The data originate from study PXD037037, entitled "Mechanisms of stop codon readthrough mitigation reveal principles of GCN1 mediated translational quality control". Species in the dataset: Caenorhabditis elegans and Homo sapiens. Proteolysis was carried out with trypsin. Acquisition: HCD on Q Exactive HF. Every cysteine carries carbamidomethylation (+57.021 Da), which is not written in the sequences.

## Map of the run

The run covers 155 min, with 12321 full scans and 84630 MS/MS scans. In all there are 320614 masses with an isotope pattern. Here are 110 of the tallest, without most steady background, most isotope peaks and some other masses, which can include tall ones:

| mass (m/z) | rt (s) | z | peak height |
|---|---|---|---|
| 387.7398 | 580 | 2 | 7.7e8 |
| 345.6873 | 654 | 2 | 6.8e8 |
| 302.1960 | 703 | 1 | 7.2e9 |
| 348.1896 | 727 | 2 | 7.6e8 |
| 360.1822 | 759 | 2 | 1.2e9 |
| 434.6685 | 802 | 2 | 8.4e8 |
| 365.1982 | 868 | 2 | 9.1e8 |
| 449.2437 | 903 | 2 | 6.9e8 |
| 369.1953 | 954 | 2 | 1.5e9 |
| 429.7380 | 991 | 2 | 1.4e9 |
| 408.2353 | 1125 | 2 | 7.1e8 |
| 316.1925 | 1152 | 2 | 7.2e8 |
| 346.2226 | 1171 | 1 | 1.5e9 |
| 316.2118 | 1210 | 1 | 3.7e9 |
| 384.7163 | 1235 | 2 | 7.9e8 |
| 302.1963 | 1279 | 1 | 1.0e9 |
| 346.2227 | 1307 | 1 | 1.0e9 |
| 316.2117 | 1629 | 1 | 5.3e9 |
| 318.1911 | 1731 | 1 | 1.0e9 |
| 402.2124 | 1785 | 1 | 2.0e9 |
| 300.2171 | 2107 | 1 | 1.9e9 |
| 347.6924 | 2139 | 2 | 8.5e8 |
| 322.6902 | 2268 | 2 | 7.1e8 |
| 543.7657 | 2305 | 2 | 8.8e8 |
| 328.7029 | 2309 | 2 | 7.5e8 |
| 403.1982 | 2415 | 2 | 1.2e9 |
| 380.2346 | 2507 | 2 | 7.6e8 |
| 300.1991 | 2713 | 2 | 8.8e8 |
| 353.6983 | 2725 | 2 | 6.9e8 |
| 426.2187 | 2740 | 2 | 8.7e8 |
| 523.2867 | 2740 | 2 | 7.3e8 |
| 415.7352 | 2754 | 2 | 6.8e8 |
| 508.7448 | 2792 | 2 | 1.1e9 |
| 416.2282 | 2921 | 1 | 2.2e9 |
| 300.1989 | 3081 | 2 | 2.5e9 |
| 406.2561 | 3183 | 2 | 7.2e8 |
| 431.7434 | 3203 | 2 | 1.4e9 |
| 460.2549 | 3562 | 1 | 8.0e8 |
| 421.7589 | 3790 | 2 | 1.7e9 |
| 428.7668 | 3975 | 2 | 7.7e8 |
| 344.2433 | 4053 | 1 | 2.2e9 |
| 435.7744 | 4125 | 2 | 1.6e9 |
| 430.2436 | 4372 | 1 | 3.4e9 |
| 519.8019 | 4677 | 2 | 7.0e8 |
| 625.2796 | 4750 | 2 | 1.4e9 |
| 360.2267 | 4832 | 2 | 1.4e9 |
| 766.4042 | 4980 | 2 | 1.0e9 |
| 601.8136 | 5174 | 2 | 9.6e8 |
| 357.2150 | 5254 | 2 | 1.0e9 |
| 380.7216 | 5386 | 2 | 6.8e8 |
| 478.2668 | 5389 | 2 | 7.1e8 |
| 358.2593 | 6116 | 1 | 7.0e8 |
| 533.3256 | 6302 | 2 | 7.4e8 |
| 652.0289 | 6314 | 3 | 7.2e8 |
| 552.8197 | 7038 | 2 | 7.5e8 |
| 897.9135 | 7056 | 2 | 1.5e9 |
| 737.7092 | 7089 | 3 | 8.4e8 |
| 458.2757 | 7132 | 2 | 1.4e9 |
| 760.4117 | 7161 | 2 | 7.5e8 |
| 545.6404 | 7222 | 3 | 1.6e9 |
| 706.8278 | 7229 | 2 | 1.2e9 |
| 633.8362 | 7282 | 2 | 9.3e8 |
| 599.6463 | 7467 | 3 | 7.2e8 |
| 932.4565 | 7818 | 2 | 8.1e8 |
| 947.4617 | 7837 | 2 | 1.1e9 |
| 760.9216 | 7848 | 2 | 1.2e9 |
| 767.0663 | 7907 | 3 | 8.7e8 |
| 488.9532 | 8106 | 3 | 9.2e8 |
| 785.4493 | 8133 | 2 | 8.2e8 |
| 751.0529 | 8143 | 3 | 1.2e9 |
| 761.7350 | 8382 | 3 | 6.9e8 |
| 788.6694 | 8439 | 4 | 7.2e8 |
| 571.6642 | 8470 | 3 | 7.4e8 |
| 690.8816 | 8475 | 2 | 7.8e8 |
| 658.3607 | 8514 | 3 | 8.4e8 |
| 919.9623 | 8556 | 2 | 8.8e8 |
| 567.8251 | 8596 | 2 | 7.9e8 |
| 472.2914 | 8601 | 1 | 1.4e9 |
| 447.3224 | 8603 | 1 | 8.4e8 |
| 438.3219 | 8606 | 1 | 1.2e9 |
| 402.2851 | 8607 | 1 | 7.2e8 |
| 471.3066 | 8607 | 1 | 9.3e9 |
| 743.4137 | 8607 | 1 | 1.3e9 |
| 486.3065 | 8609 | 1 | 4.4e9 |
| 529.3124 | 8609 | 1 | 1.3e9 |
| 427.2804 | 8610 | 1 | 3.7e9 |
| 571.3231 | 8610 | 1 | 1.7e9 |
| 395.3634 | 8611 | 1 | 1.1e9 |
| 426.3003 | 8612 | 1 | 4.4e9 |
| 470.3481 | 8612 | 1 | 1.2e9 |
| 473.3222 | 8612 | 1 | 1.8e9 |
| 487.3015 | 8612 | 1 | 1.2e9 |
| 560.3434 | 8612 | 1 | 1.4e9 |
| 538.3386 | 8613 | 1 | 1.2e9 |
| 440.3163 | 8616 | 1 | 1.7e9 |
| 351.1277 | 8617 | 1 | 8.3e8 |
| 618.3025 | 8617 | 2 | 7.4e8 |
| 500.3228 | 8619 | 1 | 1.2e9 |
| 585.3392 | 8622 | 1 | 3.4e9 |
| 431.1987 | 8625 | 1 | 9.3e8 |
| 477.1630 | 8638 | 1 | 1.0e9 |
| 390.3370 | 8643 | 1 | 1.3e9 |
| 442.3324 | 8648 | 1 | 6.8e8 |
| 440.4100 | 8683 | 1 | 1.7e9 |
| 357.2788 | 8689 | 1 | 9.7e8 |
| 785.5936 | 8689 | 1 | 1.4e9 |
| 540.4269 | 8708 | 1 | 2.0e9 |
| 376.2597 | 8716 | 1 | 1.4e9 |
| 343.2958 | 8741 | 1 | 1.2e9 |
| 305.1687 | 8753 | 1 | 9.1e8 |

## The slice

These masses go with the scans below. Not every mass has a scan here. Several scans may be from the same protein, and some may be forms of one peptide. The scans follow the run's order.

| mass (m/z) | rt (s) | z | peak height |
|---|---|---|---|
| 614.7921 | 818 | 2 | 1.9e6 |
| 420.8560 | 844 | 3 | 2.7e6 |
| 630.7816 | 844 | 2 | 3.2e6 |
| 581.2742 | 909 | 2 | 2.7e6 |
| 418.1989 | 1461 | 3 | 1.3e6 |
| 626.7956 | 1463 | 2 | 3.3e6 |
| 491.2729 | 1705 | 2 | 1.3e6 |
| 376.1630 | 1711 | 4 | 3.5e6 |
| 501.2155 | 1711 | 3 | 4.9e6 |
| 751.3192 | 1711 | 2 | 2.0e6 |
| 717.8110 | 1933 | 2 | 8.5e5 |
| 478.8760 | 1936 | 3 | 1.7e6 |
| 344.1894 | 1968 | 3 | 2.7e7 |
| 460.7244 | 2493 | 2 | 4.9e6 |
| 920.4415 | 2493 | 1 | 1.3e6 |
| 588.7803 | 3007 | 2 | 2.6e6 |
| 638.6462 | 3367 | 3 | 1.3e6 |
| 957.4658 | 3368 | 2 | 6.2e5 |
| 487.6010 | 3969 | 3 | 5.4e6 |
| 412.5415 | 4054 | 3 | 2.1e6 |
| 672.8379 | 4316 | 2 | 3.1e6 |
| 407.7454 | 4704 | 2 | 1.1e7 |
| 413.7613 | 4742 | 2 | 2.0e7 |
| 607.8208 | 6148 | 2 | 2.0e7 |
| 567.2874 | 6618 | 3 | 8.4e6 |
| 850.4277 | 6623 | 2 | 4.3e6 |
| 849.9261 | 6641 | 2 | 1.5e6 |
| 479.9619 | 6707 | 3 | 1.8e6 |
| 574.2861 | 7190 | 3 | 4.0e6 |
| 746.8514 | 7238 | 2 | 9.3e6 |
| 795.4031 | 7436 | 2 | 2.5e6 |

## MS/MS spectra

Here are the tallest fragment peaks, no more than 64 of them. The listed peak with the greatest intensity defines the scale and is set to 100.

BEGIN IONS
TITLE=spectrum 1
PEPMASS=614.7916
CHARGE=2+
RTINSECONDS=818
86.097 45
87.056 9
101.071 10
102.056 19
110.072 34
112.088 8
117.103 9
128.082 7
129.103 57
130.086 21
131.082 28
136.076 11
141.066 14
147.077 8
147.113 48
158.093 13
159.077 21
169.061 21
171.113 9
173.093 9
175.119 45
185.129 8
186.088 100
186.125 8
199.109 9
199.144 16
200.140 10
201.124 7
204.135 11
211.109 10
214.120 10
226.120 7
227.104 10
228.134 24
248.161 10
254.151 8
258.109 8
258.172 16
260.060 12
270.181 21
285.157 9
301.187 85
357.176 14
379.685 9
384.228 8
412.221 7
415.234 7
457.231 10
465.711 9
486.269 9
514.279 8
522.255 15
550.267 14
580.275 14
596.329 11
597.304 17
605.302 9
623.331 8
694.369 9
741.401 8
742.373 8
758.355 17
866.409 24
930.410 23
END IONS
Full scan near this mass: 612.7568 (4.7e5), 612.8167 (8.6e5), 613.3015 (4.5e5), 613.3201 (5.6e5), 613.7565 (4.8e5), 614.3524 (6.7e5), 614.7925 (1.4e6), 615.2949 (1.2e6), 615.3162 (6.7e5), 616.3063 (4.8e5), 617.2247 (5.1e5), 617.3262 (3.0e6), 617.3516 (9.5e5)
Candidate: ANIGDAHAM[+15.9949]GQK, probability 0.70
From: alanine transaminase (C32F10.8, O01685), if the peptide is right
Peak identities: 147.11: y1 +K, 550.27: y5, 758.36: y7 +AH, 379.69: y7^2+, 930.41: y9 +GD, 465.71: y9^2+, 522.26: y10^2+ +I, 186.09: b2 +AN, 129.10: y1-H2O, 130.09: y1-NH3, 486.27: y5-CH4SO, 623.33: y6-CH4SO, 866.41: y9-CH4SO, 169.06: b2-NH3, 158.09: a2, 285.16: internal NIG, 357.18: internal IGDA, 86.10: imm L/I, 87.06: imm N, 101.07: imm Q, 110.07: imm H

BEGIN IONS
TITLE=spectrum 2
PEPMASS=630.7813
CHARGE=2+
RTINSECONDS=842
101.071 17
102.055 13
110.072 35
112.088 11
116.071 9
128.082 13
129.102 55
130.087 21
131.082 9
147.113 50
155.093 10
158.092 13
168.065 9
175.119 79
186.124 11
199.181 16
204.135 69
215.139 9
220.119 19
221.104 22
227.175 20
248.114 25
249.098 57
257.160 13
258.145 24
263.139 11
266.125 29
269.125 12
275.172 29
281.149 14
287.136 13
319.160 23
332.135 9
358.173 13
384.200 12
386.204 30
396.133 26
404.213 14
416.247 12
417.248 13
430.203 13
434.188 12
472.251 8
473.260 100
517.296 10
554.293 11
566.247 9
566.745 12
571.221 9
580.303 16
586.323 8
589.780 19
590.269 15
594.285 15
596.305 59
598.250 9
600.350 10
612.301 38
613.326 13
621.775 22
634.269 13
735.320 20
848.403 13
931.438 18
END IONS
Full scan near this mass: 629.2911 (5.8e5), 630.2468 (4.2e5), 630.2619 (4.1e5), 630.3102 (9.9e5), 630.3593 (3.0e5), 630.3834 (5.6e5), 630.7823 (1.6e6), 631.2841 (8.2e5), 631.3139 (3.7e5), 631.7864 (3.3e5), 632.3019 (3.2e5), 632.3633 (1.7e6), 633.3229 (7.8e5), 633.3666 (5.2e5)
Candidate: QHM[+15.9949]LTAEDDGK, probability 0.99
From: Up-regulated in Daf-2 domain-containing protein (pud-1.2, G5EET8)
Peak identities: 147.11: y1 +K, 204.14: y2 +G, 319.16: y3 +D, 434.19: y4 +D, 634.27: y6 +AE, 735.32: y7 +T, 848.40: y8 +L, 566.75: y10^2+ +HM[+15.9949], 266.13: b2 +QH, 129.10: y1-H2O, 130.09: y1-NH3, 186.12: y2-H2O, 931.44: y9-CH4SO, 248.11: b2-H2O, 249.10: b2-NH3, 396.13: b3-NH3, 101.07: a1, 621.78: p-H2O^2+, 102.06: imm E, 110.07: imm H

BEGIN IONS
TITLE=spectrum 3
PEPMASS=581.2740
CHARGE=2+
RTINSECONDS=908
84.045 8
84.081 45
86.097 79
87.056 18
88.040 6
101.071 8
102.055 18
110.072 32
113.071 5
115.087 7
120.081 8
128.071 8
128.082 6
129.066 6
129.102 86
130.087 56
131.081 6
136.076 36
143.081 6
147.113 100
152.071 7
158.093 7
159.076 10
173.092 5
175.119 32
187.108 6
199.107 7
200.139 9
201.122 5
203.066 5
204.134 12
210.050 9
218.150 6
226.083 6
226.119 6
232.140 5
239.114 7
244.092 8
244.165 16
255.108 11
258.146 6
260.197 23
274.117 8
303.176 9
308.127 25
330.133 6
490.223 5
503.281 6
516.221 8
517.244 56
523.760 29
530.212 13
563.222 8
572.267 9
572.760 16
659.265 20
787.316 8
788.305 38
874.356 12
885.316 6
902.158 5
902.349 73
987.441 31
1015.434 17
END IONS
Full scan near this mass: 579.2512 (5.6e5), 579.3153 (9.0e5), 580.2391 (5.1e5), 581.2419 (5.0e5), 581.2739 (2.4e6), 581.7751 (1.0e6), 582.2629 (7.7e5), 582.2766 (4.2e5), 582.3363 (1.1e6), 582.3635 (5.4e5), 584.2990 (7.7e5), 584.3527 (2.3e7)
Candidate: DREEEENLK, probability 0.99
From: Sister chromatid cohesion protein DCC1 (dscc-1, O44992)
Peak identities: 147.11: y1 +K, 260.20: y2 +L, 503.28: y4 +EN, 523.76: y8^2+, 659.27: b5, 330.13: b5^2+, 788.31: b6 +E, 902.35: b7 +N, 1015.43: b8 +L, 129.10: y1-H2O, 130.09: y1-NH3, 255.11: b2-NH3, 885.32: b7-NH3, 88.04: a1, 874.36: a7, 987.44: a8, 572.27: p-H2O^2+, 572.76: p-NH3^2+, 226.08: internal EN-H2O, 244.09: internal EN, 84.05: imm E-H2O, 84.08: imm K-NH3, 86.10: imm L/I, 87.06: imm N, 102.06: imm E

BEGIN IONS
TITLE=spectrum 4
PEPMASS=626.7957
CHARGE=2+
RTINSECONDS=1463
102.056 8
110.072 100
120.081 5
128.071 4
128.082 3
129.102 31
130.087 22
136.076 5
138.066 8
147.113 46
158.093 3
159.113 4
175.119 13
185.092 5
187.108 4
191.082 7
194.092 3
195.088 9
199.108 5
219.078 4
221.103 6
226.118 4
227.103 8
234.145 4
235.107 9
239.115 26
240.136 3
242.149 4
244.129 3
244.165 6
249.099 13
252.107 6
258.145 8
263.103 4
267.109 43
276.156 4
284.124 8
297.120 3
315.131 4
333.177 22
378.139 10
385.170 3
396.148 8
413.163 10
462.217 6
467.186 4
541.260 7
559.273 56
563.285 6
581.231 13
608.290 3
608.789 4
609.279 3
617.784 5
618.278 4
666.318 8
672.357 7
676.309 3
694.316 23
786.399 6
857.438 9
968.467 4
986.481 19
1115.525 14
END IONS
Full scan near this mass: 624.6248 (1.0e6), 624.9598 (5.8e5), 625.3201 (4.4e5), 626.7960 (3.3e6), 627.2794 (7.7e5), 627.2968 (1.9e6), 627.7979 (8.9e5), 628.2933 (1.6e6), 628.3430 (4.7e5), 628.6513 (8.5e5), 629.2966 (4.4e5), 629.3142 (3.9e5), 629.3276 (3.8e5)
Candidate: HEEANLPEGEK, probability 0.99
From: Putative neurobeachin homolog (sel-2, Q19317)
Peak identities: 147.11: y1 +K, 276.16: y2 +E, 333.18: y3 +G, 462.22: y4 +E, 559.27: y5 +P, 672.36: y6 +L, 786.40: y7 +N, 857.44: y8 +A, 986.48: y9 +E, 1115.53: y10 +E, 267.11: b2 +HE, 396.15: b3 +E, 467.19: b4 +A, 581.23: b5 +N, 694.32: b6 +L, 129.10: y1-H2O, 130.09: y1-NH3, 258.15: y2-H2O, 541.26: y5-H2O, 968.47: y9-H2O, 249.10: b2-H2O, 378.14: b3-H2O, 676.31: b6-H2O, 239.12: a2, 666.32: a6, 617.78: p-H2O^2+, 618.28: p-NH3^2+, 199.11: internal PE-CO, 227.10: internal PE, 284.12: internal PEG, 297.12: internal EAN-H2O, 315.13: internal EAN, 102.06: imm E, 110.07: imm H

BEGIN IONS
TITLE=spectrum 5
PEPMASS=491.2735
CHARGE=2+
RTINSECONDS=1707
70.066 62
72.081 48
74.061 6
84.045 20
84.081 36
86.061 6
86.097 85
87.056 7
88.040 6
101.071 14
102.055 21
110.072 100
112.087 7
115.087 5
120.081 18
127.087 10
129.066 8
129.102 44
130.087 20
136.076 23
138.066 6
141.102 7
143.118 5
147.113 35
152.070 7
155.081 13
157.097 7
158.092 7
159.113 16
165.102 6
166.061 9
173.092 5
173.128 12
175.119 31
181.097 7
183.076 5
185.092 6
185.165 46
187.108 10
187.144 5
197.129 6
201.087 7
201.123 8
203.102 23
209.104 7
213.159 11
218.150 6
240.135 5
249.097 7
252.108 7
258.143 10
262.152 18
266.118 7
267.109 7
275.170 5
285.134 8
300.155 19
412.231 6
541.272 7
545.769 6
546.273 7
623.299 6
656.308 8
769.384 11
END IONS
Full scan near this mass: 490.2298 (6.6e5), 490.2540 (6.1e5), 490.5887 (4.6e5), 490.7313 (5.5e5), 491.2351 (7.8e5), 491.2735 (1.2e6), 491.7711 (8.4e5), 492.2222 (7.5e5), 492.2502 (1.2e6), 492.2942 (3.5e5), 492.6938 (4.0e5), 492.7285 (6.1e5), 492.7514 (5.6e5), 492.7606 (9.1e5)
Candidate: LVIDEHQK, probability 0.90
From: KNL (Kinetochore null) Binding Protein (kbp-1, Q95QB8)
Peak identities: 147.11: y1 +K, 275.17: y2 +Q, 412.23: y3 +H, 541.27: y4 +E, 656.31: y5 +D, 769.38: y6 +I, 213.16: b2 +LV, 129.10: y1-H2O, 130.09: y1-NH3, 258.14: y2-NH3, 185.17: a2, 72.08: imm V, 84.05: imm E-H2O, 84.08: imm K-NH3, 86.10: imm L/I, 88.04: imm D, 101.07: imm Q, 102.06: imm E, 110.07: imm H

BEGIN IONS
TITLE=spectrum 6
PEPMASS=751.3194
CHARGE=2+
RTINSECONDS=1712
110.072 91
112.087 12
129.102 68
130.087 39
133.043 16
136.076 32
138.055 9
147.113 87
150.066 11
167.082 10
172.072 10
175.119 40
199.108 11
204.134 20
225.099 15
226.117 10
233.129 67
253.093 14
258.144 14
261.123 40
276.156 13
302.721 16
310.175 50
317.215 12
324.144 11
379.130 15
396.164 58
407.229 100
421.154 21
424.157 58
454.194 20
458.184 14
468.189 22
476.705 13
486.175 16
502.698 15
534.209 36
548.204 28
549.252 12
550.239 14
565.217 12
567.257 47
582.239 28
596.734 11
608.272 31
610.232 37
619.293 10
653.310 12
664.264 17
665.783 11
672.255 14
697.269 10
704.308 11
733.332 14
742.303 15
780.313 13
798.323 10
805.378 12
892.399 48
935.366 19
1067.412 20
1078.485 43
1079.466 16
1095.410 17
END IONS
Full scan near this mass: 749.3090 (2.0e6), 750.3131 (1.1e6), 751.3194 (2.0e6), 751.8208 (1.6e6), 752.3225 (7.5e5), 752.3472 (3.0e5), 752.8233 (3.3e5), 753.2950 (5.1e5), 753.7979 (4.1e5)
Candidate: GNDHWSTHCPYK, probability 0.99
From: Eukaryotic translation initiation factor 3 subunit G (eif-3.G, Q19706)
Peak identities: 147.11: y1 +K, 310.18: y2 +Y, 407.23: y3 +P, 567.26: y4 +C, 704.31: y5 +H, 805.38: y6 +T, 892.40: y7 +S, 1078.49: y8 +W, 608.27: y9^2+ +H, 665.78: y10^2+ +D, 172.07: b2 +GN, 424.16: b4 +DH, 610.23: b5 +W, 697.27: b6 +S, 798.32: b7 +T, 935.37: b8 +H, 468.19: b8^2+, 1095.41: b9 +C, 548.20: b9^2+, 596.73: b10^2+ +P, 129.10: y1-H2O, 130.09: y1-NH3, 549.25: y4-H2O, 550.24: y4-NH3, 780.31: b7-H2O, 396.16: a4, 582.24: a5, 1067.41: a9, 742.30: p-H2O^2+, 225.10: internal DH-CO, 233.13: internal PY-CO, 253.09: internal DH, 261.12: internal PY, 324.14: internal HW, 421.15: internal CPY, 486.18: internal STHC, 110.07: imm H, 133.04: imm C(cam), 136.08: imm Y

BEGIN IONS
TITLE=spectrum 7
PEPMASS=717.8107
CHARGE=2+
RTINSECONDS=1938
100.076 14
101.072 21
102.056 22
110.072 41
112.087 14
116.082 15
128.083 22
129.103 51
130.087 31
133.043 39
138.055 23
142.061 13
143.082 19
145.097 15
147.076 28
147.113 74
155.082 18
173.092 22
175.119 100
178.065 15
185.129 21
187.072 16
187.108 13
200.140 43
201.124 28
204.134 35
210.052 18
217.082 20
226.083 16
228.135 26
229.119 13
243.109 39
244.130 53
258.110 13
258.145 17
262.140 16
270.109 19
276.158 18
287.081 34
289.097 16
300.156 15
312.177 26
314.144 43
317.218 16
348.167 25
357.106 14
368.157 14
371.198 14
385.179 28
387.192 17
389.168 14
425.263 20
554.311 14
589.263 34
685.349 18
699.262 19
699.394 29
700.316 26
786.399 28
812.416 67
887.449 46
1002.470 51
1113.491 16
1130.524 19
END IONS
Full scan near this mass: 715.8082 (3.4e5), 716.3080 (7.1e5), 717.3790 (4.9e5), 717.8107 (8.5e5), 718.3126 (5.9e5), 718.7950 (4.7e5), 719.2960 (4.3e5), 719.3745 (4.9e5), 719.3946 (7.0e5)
Candidate: GSCQDTTMEIHR, probability 0.99
From: Rhodanese domain-containing protein (dhs-30, Q65ZI3)
Peak identities: 175.12: y1 +R, 312.18: y2 +H, 425.26: y3 +I, 554.31: y4 +E, 685.35: y5 +M, 786.40: y6 +T, 887.45: y7 +T, 1002.47: y8 +D, 1130.52: y9 +Q, 385.18: y6-NH3^2+, 1113.49: y9-NH3, 287.08: b3-H2O, 101.07: imm Q, 102.06: imm E, 110.07: imm H, 112.09: imm R-NH3, 133.04: imm C(cam)

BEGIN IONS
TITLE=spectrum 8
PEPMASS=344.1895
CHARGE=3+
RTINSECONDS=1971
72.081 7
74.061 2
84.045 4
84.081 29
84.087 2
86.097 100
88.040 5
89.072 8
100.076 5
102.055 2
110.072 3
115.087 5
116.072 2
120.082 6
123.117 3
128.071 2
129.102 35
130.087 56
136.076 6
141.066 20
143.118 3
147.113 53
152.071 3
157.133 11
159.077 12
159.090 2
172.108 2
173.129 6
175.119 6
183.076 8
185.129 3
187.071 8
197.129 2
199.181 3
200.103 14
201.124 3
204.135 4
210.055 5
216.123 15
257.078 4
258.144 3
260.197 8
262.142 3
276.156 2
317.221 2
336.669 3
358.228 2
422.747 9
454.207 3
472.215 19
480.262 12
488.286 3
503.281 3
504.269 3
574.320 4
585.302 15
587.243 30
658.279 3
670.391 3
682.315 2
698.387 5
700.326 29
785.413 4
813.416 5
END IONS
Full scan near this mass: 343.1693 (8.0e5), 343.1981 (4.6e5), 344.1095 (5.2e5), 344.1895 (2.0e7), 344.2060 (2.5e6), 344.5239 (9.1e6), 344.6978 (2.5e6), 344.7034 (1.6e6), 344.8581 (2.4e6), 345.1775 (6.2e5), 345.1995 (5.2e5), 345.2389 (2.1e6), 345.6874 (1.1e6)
Candidate: ADERADLIK, probability 0.99
From: Cytochrome c 2.1 (cyc-2.1, P19974) (or a close relative)
Peak identities: 147.11: y1 +K, 74.06: y1^2+, 260.20: y2 +I, 358.23: y6^2+, 422.75: y7^2+ +E, 480.26: y8^2+ +D, 187.07: b2 +AD, 472.22: b4 +ER, 658.28: b6 +AD, 129.10: y1-H2O, 130.09: y1-NH3, 454.21: b4-H2O, 159.08: a2, 84.05: imm E-H2O, 84.08: imm K-NH3, 86.10: imm L/I, 88.04: imm D, 102.06: imm E

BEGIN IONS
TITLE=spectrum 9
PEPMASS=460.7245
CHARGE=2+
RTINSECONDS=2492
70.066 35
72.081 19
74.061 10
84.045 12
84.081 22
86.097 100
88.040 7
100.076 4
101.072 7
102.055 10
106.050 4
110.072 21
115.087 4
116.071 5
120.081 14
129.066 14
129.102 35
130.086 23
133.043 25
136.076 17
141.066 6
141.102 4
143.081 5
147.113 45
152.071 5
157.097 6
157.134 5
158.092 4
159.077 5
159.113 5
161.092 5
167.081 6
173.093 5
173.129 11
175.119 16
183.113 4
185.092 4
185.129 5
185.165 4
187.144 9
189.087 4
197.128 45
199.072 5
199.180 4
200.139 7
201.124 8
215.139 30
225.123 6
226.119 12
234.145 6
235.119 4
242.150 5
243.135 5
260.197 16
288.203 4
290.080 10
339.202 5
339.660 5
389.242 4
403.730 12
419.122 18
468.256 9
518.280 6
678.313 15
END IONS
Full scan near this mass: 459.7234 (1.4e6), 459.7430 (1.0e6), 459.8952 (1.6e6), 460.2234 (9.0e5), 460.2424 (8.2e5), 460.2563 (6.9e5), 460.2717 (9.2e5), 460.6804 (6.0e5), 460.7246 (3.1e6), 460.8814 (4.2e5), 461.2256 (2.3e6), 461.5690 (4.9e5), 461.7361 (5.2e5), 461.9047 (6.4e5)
Candidate: EICEELK, probability 0.98
From: Rhodanese domain-containing protein (dhs-30, Q65ZI3)
Peak identities: 147.11: y1 +K, 260.20: y2 +L, 389.24: y3 +E, 518.28: y4 +E, 678.31: y5 +C, 339.66: y5^2+, 243.14: b2 +EI, 129.10: y1-H2O, 130.09: y1-NH3, 225.12: b2-H2O, 102.06: a1, 215.14: a2, 419.12: internal CEE, 84.05: imm E-H2O, 84.08: imm K-NH3, 86.10: imm L/I, 133.04: imm C(cam)

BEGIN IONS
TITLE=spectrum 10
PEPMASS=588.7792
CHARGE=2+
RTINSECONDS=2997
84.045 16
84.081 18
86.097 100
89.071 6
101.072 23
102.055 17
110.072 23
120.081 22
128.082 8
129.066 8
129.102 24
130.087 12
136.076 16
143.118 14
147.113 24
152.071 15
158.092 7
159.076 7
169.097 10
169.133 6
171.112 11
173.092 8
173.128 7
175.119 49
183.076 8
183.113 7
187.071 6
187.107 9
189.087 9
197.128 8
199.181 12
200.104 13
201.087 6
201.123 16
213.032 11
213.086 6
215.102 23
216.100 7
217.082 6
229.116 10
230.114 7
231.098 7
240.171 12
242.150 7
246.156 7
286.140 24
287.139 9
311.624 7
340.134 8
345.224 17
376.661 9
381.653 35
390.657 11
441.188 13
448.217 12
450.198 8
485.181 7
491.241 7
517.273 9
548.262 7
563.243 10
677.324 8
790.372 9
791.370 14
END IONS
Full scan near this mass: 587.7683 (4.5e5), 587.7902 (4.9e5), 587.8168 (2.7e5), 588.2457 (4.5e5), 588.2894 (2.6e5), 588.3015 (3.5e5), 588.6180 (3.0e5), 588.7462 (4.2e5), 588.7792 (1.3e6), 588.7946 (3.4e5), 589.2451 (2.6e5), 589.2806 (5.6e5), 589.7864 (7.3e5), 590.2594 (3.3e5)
Candidate: no reliable match

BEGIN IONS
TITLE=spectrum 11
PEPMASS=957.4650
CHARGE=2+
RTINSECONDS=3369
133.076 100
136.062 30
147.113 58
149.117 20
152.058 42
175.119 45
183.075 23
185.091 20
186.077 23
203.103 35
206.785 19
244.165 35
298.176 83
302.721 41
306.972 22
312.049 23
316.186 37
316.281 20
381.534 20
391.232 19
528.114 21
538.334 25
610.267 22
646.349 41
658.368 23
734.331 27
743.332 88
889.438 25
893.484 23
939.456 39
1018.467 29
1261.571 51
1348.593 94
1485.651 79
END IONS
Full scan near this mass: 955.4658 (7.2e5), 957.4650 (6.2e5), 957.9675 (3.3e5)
Candidate: TTLIHSNEEGADETIQR, probability 0.99
From: Putative neurobeachin homolog (sel-2, Q19317)
Peak identities: 175.12: y1 +R, 646.35: y5, 889.44: y8 +GAD, 1018.47: y9 +E, 1261.57: y11 +NE, 1348.59: y12 +S, 1485.65: y13 +H, 743.33: y13^2+, 203.10: b2 +TT, 316.19: b3 +L, 734.33: y13-H2O^2+, 185.09: b2-H2O, 298.18: b3-H2O

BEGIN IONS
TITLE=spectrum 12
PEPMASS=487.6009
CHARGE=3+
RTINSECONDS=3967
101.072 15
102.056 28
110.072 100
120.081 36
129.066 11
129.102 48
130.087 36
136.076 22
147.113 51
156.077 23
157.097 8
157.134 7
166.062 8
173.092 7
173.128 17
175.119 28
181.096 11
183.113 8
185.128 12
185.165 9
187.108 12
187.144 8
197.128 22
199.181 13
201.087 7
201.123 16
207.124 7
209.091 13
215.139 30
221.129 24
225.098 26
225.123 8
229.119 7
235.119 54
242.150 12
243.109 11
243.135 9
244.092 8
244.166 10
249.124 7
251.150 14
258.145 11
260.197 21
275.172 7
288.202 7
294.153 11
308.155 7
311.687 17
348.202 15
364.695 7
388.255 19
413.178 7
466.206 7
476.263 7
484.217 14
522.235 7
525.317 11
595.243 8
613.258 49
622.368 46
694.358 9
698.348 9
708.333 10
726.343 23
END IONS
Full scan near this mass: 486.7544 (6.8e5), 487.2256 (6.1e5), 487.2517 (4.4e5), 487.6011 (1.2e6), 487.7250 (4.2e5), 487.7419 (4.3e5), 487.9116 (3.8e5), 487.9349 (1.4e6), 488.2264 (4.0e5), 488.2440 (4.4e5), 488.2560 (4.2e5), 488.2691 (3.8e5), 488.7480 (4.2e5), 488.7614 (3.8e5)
Candidate: HSSTAELLPHLQK, probability 0.99
From: KNL (Kinetochore null) Binding Protein (kbp-1, Q95QB8)
Peak identities: 147.11: y1 +K, 275.17: y2 +Q, 388.26: y3 +L, 525.32: y4 +H, 622.37: y5 +P, 311.69: y5^2+, 225.10: b2 +HS, 413.18: b4 +ST, 484.22: b5 +A, 613.26: b6 +E, 726.34: b7 +L, 129.10: y1-H2O, 130.09: y1-NH3, 258.15: y2-NH3, 466.21: b5-H2O, 595.24: b6-H2O, 708.33: b7-H2O, 698.35: a7, 348.20: internal LPH, 476.26: internal PHLQ, 101.07: imm Q, 102.06: imm E, 110.07: imm H

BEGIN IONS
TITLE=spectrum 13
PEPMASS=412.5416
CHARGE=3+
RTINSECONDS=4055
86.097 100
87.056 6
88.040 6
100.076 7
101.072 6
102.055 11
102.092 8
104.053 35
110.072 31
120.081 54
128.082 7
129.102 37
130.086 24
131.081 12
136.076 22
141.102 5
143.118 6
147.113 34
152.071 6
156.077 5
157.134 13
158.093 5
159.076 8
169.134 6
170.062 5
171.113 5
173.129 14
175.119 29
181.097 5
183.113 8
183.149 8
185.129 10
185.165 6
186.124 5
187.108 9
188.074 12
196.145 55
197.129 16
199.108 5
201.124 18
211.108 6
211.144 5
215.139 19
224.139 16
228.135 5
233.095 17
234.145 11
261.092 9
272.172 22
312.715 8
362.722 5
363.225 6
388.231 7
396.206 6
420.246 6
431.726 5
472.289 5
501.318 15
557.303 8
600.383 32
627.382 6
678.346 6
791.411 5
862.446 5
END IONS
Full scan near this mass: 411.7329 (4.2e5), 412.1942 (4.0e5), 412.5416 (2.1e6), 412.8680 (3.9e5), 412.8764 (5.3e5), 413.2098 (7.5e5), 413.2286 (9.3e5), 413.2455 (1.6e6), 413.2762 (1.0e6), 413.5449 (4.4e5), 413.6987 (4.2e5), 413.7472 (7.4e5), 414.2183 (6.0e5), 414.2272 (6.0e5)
Candidate: MELASFHSVSK, probability 0.99
From: alanine transaminase (C32F10.8, O01685)
Peak identities: 147.11: y1 +K, 234.15: y2 +S, 420.25: y4 +SV, 557.30: y5 +H, 791.41: y7 +SF, 396.21: y7^2+, 862.45: y8 +A, 431.73: y8^2+, 261.09: b2 +ME, 129.10: y1-H2O, 130.09: y1-NH3, 233.10: a2, 86.10: imm L/I, 102.06: imm E, 104.05: imm M, 110.07: imm H, 120.08: imm F

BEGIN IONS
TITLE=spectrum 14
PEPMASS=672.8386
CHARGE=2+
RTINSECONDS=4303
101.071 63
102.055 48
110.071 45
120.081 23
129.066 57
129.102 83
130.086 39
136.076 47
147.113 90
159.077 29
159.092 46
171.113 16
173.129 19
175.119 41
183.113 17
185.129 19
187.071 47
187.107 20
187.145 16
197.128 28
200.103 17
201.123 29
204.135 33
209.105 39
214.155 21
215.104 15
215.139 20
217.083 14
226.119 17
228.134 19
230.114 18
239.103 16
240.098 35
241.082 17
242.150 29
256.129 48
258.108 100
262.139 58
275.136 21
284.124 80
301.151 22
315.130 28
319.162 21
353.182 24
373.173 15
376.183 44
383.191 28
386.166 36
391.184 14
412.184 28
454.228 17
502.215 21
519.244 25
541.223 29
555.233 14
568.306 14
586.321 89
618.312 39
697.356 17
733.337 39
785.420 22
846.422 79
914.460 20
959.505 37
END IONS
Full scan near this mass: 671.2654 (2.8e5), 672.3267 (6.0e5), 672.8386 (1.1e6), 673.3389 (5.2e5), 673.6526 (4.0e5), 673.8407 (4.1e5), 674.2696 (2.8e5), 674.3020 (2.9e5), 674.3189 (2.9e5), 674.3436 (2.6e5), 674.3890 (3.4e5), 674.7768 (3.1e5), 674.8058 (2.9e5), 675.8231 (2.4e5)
Candidate: AGEQILDVQEDK, probability 0.99
From: Eukaryotic translation initiation factor 3 subunit G (eif-3.G, Q19706)
Peak identities: 147.11: y1 +K, 262.14: y2 +D, 391.18: y3 +E, 519.24: y4 +Q, 618.31: y5 +V, 733.34: y6 +D, 846.42: y7 +L, 959.51: y8 +I, 129.07: b2 +AG, 258.11: b3 +E, 386.17: b4 +Q, 129.10: y1-H2O, 130.09: y1-NH3, 373.17: y3-H2O, 502.22: y4-NH3, 240.10: b3-H2O, 101.07: a2, 230.11: a3, 315.13: internal GEQ, 102.06: imm E

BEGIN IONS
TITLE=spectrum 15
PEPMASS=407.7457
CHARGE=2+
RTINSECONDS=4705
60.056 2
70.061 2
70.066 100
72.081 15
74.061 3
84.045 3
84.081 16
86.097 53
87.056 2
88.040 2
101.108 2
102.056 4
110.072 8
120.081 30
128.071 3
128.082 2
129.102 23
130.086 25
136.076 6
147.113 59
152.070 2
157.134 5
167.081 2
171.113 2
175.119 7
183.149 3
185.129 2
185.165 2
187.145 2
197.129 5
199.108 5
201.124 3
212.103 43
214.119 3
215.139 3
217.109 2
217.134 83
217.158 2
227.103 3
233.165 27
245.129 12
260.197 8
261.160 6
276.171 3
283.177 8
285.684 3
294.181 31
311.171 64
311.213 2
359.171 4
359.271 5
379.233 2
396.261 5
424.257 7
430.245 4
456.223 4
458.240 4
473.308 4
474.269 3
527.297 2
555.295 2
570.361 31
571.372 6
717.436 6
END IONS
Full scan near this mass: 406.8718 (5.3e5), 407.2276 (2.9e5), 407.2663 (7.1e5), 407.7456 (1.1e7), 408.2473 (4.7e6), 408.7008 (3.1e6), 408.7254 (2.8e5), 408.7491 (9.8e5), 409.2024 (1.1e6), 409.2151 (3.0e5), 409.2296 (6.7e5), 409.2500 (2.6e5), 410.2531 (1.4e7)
Candidate: PFPNVIK, probability 0.99
From: alanine transaminase (C32F10.8, O01685)
Peak identities: 147.11: y1 +K, 260.20: y2 +I, 359.27: y3 +V, 473.31: y4 +N, 570.36: y5 +P, 285.68: y5^2+, 717.44: y6 +F, 245.13: b2 +PF, 456.22: b4 +PN, 555.30: b5 +V, 129.10: y1-H2O, 130.09: y1-NH3, 217.13: a2, 527.30: a5, 212.10: internal PN, 214.12: internal NV, 311.17: internal PNV, 359.17: internal FPN, 424.26: internal PNVI, 458.24: internal FPNV, 70.07: imm P, 72.08: imm V, 84.08: imm K-NH3, 86.10: imm L/I, 87.06: imm N, 101.11: imm K, 120.08: imm F

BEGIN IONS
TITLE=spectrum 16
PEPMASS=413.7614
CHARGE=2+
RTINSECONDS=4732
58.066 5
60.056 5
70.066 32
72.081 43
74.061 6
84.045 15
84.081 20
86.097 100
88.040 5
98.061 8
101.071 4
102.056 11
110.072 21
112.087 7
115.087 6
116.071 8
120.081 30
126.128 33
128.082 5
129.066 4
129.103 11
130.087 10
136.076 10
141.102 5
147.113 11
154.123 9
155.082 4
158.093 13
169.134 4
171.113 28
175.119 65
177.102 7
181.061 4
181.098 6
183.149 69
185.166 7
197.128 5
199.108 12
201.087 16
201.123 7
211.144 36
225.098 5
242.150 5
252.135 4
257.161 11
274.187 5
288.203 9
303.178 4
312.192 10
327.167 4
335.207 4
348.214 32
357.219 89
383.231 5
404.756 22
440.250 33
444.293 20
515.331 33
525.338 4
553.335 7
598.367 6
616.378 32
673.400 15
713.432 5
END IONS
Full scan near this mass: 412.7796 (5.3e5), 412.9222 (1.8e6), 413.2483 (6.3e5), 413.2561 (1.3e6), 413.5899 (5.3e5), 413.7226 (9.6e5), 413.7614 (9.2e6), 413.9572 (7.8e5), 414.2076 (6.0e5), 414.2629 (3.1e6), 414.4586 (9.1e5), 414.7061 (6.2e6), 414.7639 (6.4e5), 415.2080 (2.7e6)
Candidate: TLPAGVLR, probability 0.95
From: Dendritic cell nuclear protein 1 (DCANP1, Q8TF63, Homo sapiens)
Peak identities: 175.12: y1 +R, 288.20: y2 +L, 444.29: y4 +GV, 515.33: y5 +A, 312.19: b3 +TLP, 383.23: b4 +A, 440.25: b5 +G, 158.09: y1-NH3, 197.13: b2-H2O, 74.06: a1, 404.76: p-H2O^2+, 70.07: imm P, 72.08: imm V, 86.10: imm L/I, 112.09: imm R-NH3

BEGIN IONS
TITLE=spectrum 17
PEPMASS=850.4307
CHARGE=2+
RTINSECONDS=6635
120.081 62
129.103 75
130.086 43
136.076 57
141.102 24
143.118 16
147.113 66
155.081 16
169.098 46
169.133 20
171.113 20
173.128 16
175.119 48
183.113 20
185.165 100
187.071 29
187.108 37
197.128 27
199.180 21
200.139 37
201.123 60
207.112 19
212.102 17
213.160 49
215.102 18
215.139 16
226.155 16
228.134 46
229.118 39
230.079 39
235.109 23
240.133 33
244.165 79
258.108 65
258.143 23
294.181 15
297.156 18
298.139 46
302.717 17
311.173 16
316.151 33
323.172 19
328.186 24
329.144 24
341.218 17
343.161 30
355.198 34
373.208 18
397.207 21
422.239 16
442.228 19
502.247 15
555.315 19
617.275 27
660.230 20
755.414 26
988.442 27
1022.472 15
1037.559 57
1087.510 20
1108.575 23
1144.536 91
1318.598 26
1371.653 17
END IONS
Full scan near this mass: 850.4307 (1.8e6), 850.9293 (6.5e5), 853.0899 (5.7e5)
Candidate: LVDNLGVEELDEEPK with an M+1 precursor, probability 0.99
From: Ectopic P granules protein 2 (epg-2, Q95XR4)
Peak identities: 147.11: y1 +K, 244.17: y2 +P, 373.21: y3 +E, 502.25: y4 +E, 617.28: y5 +D, 988.44: y8 +EEL, 1087.51: y9 +V, 1144.54: y10 +G, 1371.65: y12 +NL, 213.16: b2 +LV, 328.19: b3 +D, 442.23: b4 +N, 555.32: b5 +L, 129.10: y1-H2O, 130.09: y1-NH3, 226.16: y2-H2O, 355.20: y3-H2O, 185.17: a2, 329.14: internal VDN, 343.16: internal DNL

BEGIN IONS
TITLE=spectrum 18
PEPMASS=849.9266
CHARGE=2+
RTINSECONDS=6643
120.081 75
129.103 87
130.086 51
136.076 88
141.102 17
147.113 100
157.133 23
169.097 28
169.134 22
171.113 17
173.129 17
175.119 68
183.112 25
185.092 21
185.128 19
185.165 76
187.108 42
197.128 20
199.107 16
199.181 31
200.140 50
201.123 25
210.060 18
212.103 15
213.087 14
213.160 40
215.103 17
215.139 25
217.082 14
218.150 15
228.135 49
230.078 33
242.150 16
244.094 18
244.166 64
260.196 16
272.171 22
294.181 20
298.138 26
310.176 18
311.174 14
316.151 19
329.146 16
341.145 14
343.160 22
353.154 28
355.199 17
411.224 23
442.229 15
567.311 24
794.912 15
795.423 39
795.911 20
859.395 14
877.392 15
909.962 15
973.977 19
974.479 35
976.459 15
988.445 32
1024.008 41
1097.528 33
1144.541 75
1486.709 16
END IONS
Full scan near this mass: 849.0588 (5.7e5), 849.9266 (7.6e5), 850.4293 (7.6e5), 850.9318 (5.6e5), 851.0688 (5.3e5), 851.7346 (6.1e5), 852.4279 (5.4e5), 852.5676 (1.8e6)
Candidate: LVDNLGVEELDEEPK, probability 0.99
From: Ectopic P granules protein 2 (epg-2, Q95XR4)
Peak identities: 147.11: y1 +K, 244.17: y2 +P, 859.40: y7, 988.45: y8 +E, 1144.54: y10 +GV, 213.16: b2 +LV, 442.23: b4 +DN, 129.10: y1-H2O, 130.09: y1-NH3, 355.20: y3-H2O, 310.18: b3-H2O, 185.17: a2, 329.15: internal VDN, 343.16: internal DNL

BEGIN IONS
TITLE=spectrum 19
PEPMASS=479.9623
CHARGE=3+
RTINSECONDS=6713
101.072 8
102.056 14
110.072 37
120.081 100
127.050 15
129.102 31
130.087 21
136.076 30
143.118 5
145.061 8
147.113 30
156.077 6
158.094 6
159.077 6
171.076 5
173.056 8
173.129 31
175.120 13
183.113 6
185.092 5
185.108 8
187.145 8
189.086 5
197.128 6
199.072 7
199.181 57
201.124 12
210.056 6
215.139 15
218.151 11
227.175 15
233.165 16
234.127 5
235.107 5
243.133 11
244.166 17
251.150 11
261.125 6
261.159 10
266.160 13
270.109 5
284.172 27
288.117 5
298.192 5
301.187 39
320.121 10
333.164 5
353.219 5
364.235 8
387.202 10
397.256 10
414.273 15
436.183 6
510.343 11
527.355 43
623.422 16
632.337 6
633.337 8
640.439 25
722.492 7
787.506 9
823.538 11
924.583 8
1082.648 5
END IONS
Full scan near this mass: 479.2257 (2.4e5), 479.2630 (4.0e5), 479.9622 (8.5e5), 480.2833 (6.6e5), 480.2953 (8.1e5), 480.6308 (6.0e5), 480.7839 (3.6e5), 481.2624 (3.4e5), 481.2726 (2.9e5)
Candidate: IIESATTVLLLHK, probability 0.99
From: Sister chromatid cohesion protein DCC1 (dscc-1, O44992)
Peak identities: 147.11: y1 +K, 284.17: y2 +H, 397.26: y3 +L, 510.34: y4 +L, 623.42: y5 +L, 722.49: y6 +V, 823.54: y7 +T, 924.58: y8 +T, 1082.65: y10 +SA, 227.18: b2 +II, 129.10: y1-H2O, 130.09: y1-NH3, 266.16: y2-H2O, 199.18: a2, 270.11: internal ESA-H2O, 288.12: internal ESA, 364.24: internal LLH, 102.06: imm E, 110.07: imm H
Probably mixed in: GDFILIGPK (2+), giving 173.06: b2, 244.17: y2, 301.19: y3, 320.12: b3, 414.27: y4, 527.36: y5, 640.44: y6, 787.51: y7

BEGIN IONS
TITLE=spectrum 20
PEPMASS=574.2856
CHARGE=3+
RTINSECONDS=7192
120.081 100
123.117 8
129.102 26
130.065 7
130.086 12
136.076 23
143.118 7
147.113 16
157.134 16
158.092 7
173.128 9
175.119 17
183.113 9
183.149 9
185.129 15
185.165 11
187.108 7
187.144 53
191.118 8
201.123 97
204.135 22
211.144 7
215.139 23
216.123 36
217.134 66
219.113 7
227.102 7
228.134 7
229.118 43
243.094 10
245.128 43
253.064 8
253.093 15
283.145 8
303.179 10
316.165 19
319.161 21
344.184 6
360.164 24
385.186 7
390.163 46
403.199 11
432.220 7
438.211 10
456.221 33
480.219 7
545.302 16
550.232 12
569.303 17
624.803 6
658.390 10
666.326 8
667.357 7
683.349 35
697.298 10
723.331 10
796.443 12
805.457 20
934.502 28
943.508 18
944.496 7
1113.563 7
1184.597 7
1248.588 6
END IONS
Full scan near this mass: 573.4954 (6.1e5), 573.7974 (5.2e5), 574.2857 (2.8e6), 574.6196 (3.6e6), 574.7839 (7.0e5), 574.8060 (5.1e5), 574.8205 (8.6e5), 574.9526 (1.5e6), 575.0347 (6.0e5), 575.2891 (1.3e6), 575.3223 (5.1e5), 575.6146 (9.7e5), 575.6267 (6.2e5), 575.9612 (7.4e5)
Candidate: VEPFASM[+15.9949]FINLHDGK, probability 0.99
From: Putative neurobeachin homolog (sel-2, Q19317)
Peak identities: 147.11: y1 +K, 204.14: y2 +G, 319.16: y3 +D, 456.22: y4 +H, 569.30: y5 +L, 683.35: y6 +N, 796.44: y7 +I, 943.51: y8 +F, 1248.59: y11 +ASM[+15.9949], 624.80: y11^2+, 229.12: b2 +VE, 129.10: y1-H2O, 130.09: y1-NH3, 187.11: y2-NH3, 438.21: y4-H2O, 666.33: y6-NH3, 1113.56: y10-CH4SO, 201.12: a2, 316.17: internal PFA, 403.20: internal PFAS, 480.22: internal NLHD, 550.23: internal PFASM[+15.9949], 697.30: internal PFASM[+15.9949]F, 120.08: imm F

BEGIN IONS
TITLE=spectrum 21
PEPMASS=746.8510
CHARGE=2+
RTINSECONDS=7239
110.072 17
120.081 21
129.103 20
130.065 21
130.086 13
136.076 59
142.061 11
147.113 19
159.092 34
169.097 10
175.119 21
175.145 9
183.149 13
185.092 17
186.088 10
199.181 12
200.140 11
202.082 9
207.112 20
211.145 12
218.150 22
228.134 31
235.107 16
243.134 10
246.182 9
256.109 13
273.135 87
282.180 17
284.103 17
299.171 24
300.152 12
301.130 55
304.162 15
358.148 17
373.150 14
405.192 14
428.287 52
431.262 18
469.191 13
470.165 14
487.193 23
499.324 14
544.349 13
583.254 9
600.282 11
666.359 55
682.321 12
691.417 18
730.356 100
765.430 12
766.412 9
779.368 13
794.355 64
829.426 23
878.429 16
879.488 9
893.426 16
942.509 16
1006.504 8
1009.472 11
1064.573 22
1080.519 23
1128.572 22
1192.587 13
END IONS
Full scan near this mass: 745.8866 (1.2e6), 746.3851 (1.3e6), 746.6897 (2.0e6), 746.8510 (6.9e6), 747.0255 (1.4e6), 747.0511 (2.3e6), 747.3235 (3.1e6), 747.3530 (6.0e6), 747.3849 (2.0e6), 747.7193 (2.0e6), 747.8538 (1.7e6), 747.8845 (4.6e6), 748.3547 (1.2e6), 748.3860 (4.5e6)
Candidate: NWGELVPIDM[+15.9949]M[+15.9949]R, probability 0.99
From: NADH dehydrogenase [ubiquinone] 1 beta subcomplex subunit 8, mitochondrial (ndub-8, Q9XWJ5)
Peak identities: 175.12: y1 +R, 469.19: y3 +M[+15.9949]M[+15.9949], 794.36: y6 +PID, 893.43: y7 +V, 1006.50: y8 +L, 1192.59: y10 +GE, 301.13: b2 +NW, 358.15: b3 +G, 487.19: b4 +E, 600.28: b5 +L, 405.19: y3-CH4SO, 730.36: y6-CH4SO, 829.43: y7-CH4SO, 942.51: y8-CH4SO, 1128.57: y10-CH4SO, 284.10: b2-NH3, 470.17: b4-NH3, 583.25: b5-NH3, 682.32: b6-NH3, 779.37: b7-NH3, 273.14: a2, 373.15: internal WGE, 159.09: imm W

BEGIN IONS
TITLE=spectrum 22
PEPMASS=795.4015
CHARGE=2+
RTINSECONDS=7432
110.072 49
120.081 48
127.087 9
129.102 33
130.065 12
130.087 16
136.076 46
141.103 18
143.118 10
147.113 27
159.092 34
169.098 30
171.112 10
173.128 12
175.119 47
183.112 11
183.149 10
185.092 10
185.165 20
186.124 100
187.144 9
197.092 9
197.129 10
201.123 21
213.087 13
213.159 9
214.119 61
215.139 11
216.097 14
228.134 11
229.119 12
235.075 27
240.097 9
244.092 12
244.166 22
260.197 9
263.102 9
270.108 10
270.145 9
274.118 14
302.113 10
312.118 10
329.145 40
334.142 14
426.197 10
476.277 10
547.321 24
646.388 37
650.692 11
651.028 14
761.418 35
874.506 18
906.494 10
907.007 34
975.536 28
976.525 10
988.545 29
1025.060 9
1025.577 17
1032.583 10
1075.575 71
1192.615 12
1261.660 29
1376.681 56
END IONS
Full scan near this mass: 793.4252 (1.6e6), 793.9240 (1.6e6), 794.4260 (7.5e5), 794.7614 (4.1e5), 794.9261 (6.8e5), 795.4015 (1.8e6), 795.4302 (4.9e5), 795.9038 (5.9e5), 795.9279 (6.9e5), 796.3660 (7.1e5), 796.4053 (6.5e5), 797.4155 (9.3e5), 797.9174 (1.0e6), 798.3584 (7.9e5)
Candidate: NVDWSNLDVATTVR, probability 0.99
From: Gamma-tubulin interacting protein 2 (gip-2, G5EF84)
Peak identities: 175.12: y1 +R, 547.32: y5, 646.39: y6 +V, 761.42: y7 +D, 874.51: y8 +L, 988.55: y9 +N, 1075.58: y10 +S, 1261.66: y11 +W, 1376.68: y12 +D, 214.12: b2 +NV, 329.15: b3 +D, 197.09: b2-NH3, 312.12: b3-NH3, 186.12: a2, 143.12: internal VA-CO, 171.11: internal VA, 173.13: internal TV-CO, 183.11: internal TV-H2O, 201.12: internal TV, 228.13: internal NL, 229.12: internal LD, 274.12: internal WS, 302.11: internal DW, 159.09: imm W

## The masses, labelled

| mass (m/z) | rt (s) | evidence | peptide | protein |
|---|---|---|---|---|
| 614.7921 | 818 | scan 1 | ANIGDAHAM[+15.9949]GQK (uncertain) | C32F10.8, if the peptide is right |
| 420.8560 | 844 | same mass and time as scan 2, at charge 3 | QHM[+15.9949]LTAEDDGK | pud-1.2 |
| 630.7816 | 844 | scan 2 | QHM[+15.9949]LTAEDDGK | pud-1.2 |
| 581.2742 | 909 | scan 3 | DREEEENLK | dscc-1 |
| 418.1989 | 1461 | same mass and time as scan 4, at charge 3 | HEEANLPEGEK | sel-2 |
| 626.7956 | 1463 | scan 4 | HEEANLPEGEK | sel-2 |
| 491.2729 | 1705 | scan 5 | LVIDEHQK | kbp-1 |
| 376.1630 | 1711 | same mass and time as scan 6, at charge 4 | GNDHWSTHCPYK | eif-3.G |
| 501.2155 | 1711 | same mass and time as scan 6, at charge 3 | GNDHWSTHCPYK | eif-3.G |
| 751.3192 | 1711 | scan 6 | GNDHWSTHCPYK | eif-3.G |
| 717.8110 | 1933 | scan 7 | GSCQDTTMEIHR | dhs-30 |
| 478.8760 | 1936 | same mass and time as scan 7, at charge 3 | GSCQDTTMEIHR | dhs-30 |
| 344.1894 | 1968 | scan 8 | ADERADLIK | cyc-2.1 (or a close relative) |
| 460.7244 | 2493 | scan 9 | EICEELK | dhs-30 |
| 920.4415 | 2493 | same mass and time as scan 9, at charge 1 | EICEELK | dhs-30 |
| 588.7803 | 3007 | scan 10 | unknown | - |
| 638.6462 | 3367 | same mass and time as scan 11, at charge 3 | TTLIHSNEEGADETIQR | sel-2 |
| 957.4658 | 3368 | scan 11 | TTLIHSNEEGADETIQR | sel-2 |
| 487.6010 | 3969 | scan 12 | HSSTAELLPHLQK | kbp-1 |
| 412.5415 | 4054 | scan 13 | MELASFHSVSK | C32F10.8 |
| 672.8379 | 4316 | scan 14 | AGEQILDVQEDK | eif-3.G |
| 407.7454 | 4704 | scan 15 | PFPNVIK | C32F10.8 |
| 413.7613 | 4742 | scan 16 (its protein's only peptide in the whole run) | TLPAGVLR | DCANP1 (rests on one peptide) |
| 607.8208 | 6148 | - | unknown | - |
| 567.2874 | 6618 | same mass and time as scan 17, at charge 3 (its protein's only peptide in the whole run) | LVDNLGVEELDEEPK with an M+1 precursor | epg-2 (rests on one peptide) |
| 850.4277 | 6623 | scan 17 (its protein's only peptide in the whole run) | LVDNLGVEELDEEPK with an M+1 precursor | epg-2 (rests on one peptide) |
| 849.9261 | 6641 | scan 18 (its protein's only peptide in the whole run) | LVDNLGVEELDEEPK | epg-2 (rests on one peptide) |
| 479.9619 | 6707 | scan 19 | IIESATTVLLLHK | dscc-1 |
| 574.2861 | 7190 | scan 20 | VEPFASM[+15.9949]FINLHDGK | sel-2 |
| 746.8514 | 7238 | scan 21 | NWGELVPIDM[+15.9949]M[+15.9949]R | ndub-8 |
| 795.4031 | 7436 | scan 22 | NVDWSNLDVATTVR | gip-2 |

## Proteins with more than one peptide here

- Scans 3 and 19: 2 peptides of Sister chromatid cohesion protein DCC1 (dscc-1, O44992). These scans cover residues 135-147 and 202-210 of its 443 residues.
- Scans 4, 11 and 20: 3 peptides of Putative neurobeachin homolog (sel-2, Q19317). These scans cover residues 131-147, 1631-1641 and 1935-1949 of its 2507 residues.
- Scans 5 and 12: 2 peptides of KNL (Kinetochore null) Binding Protein (kbp-1, Q95QB8). These scans cover residues 38-45 and 72-84 of its 149 residues.
- Scans 6 and 14: 2 peptides of Eukaryotic translation initiation factor 3 subunit G (eif-3.G, Q19706). These scans cover residues 105-116 and 132-143 of its 262 residues.
- Scans 7 and 9: 2 peptides of Rhodanese domain-containing protein (dhs-30, Q65ZI3). These scans cover residues 86-92 and 136-147 of its 311 residues.
- Scans 13 and 15: 2 peptides of alanine transaminase (C32F10.8, O01685). These scans cover residues 67-73 and 312-322 of its 504 residues. Scan 1 may belong here too.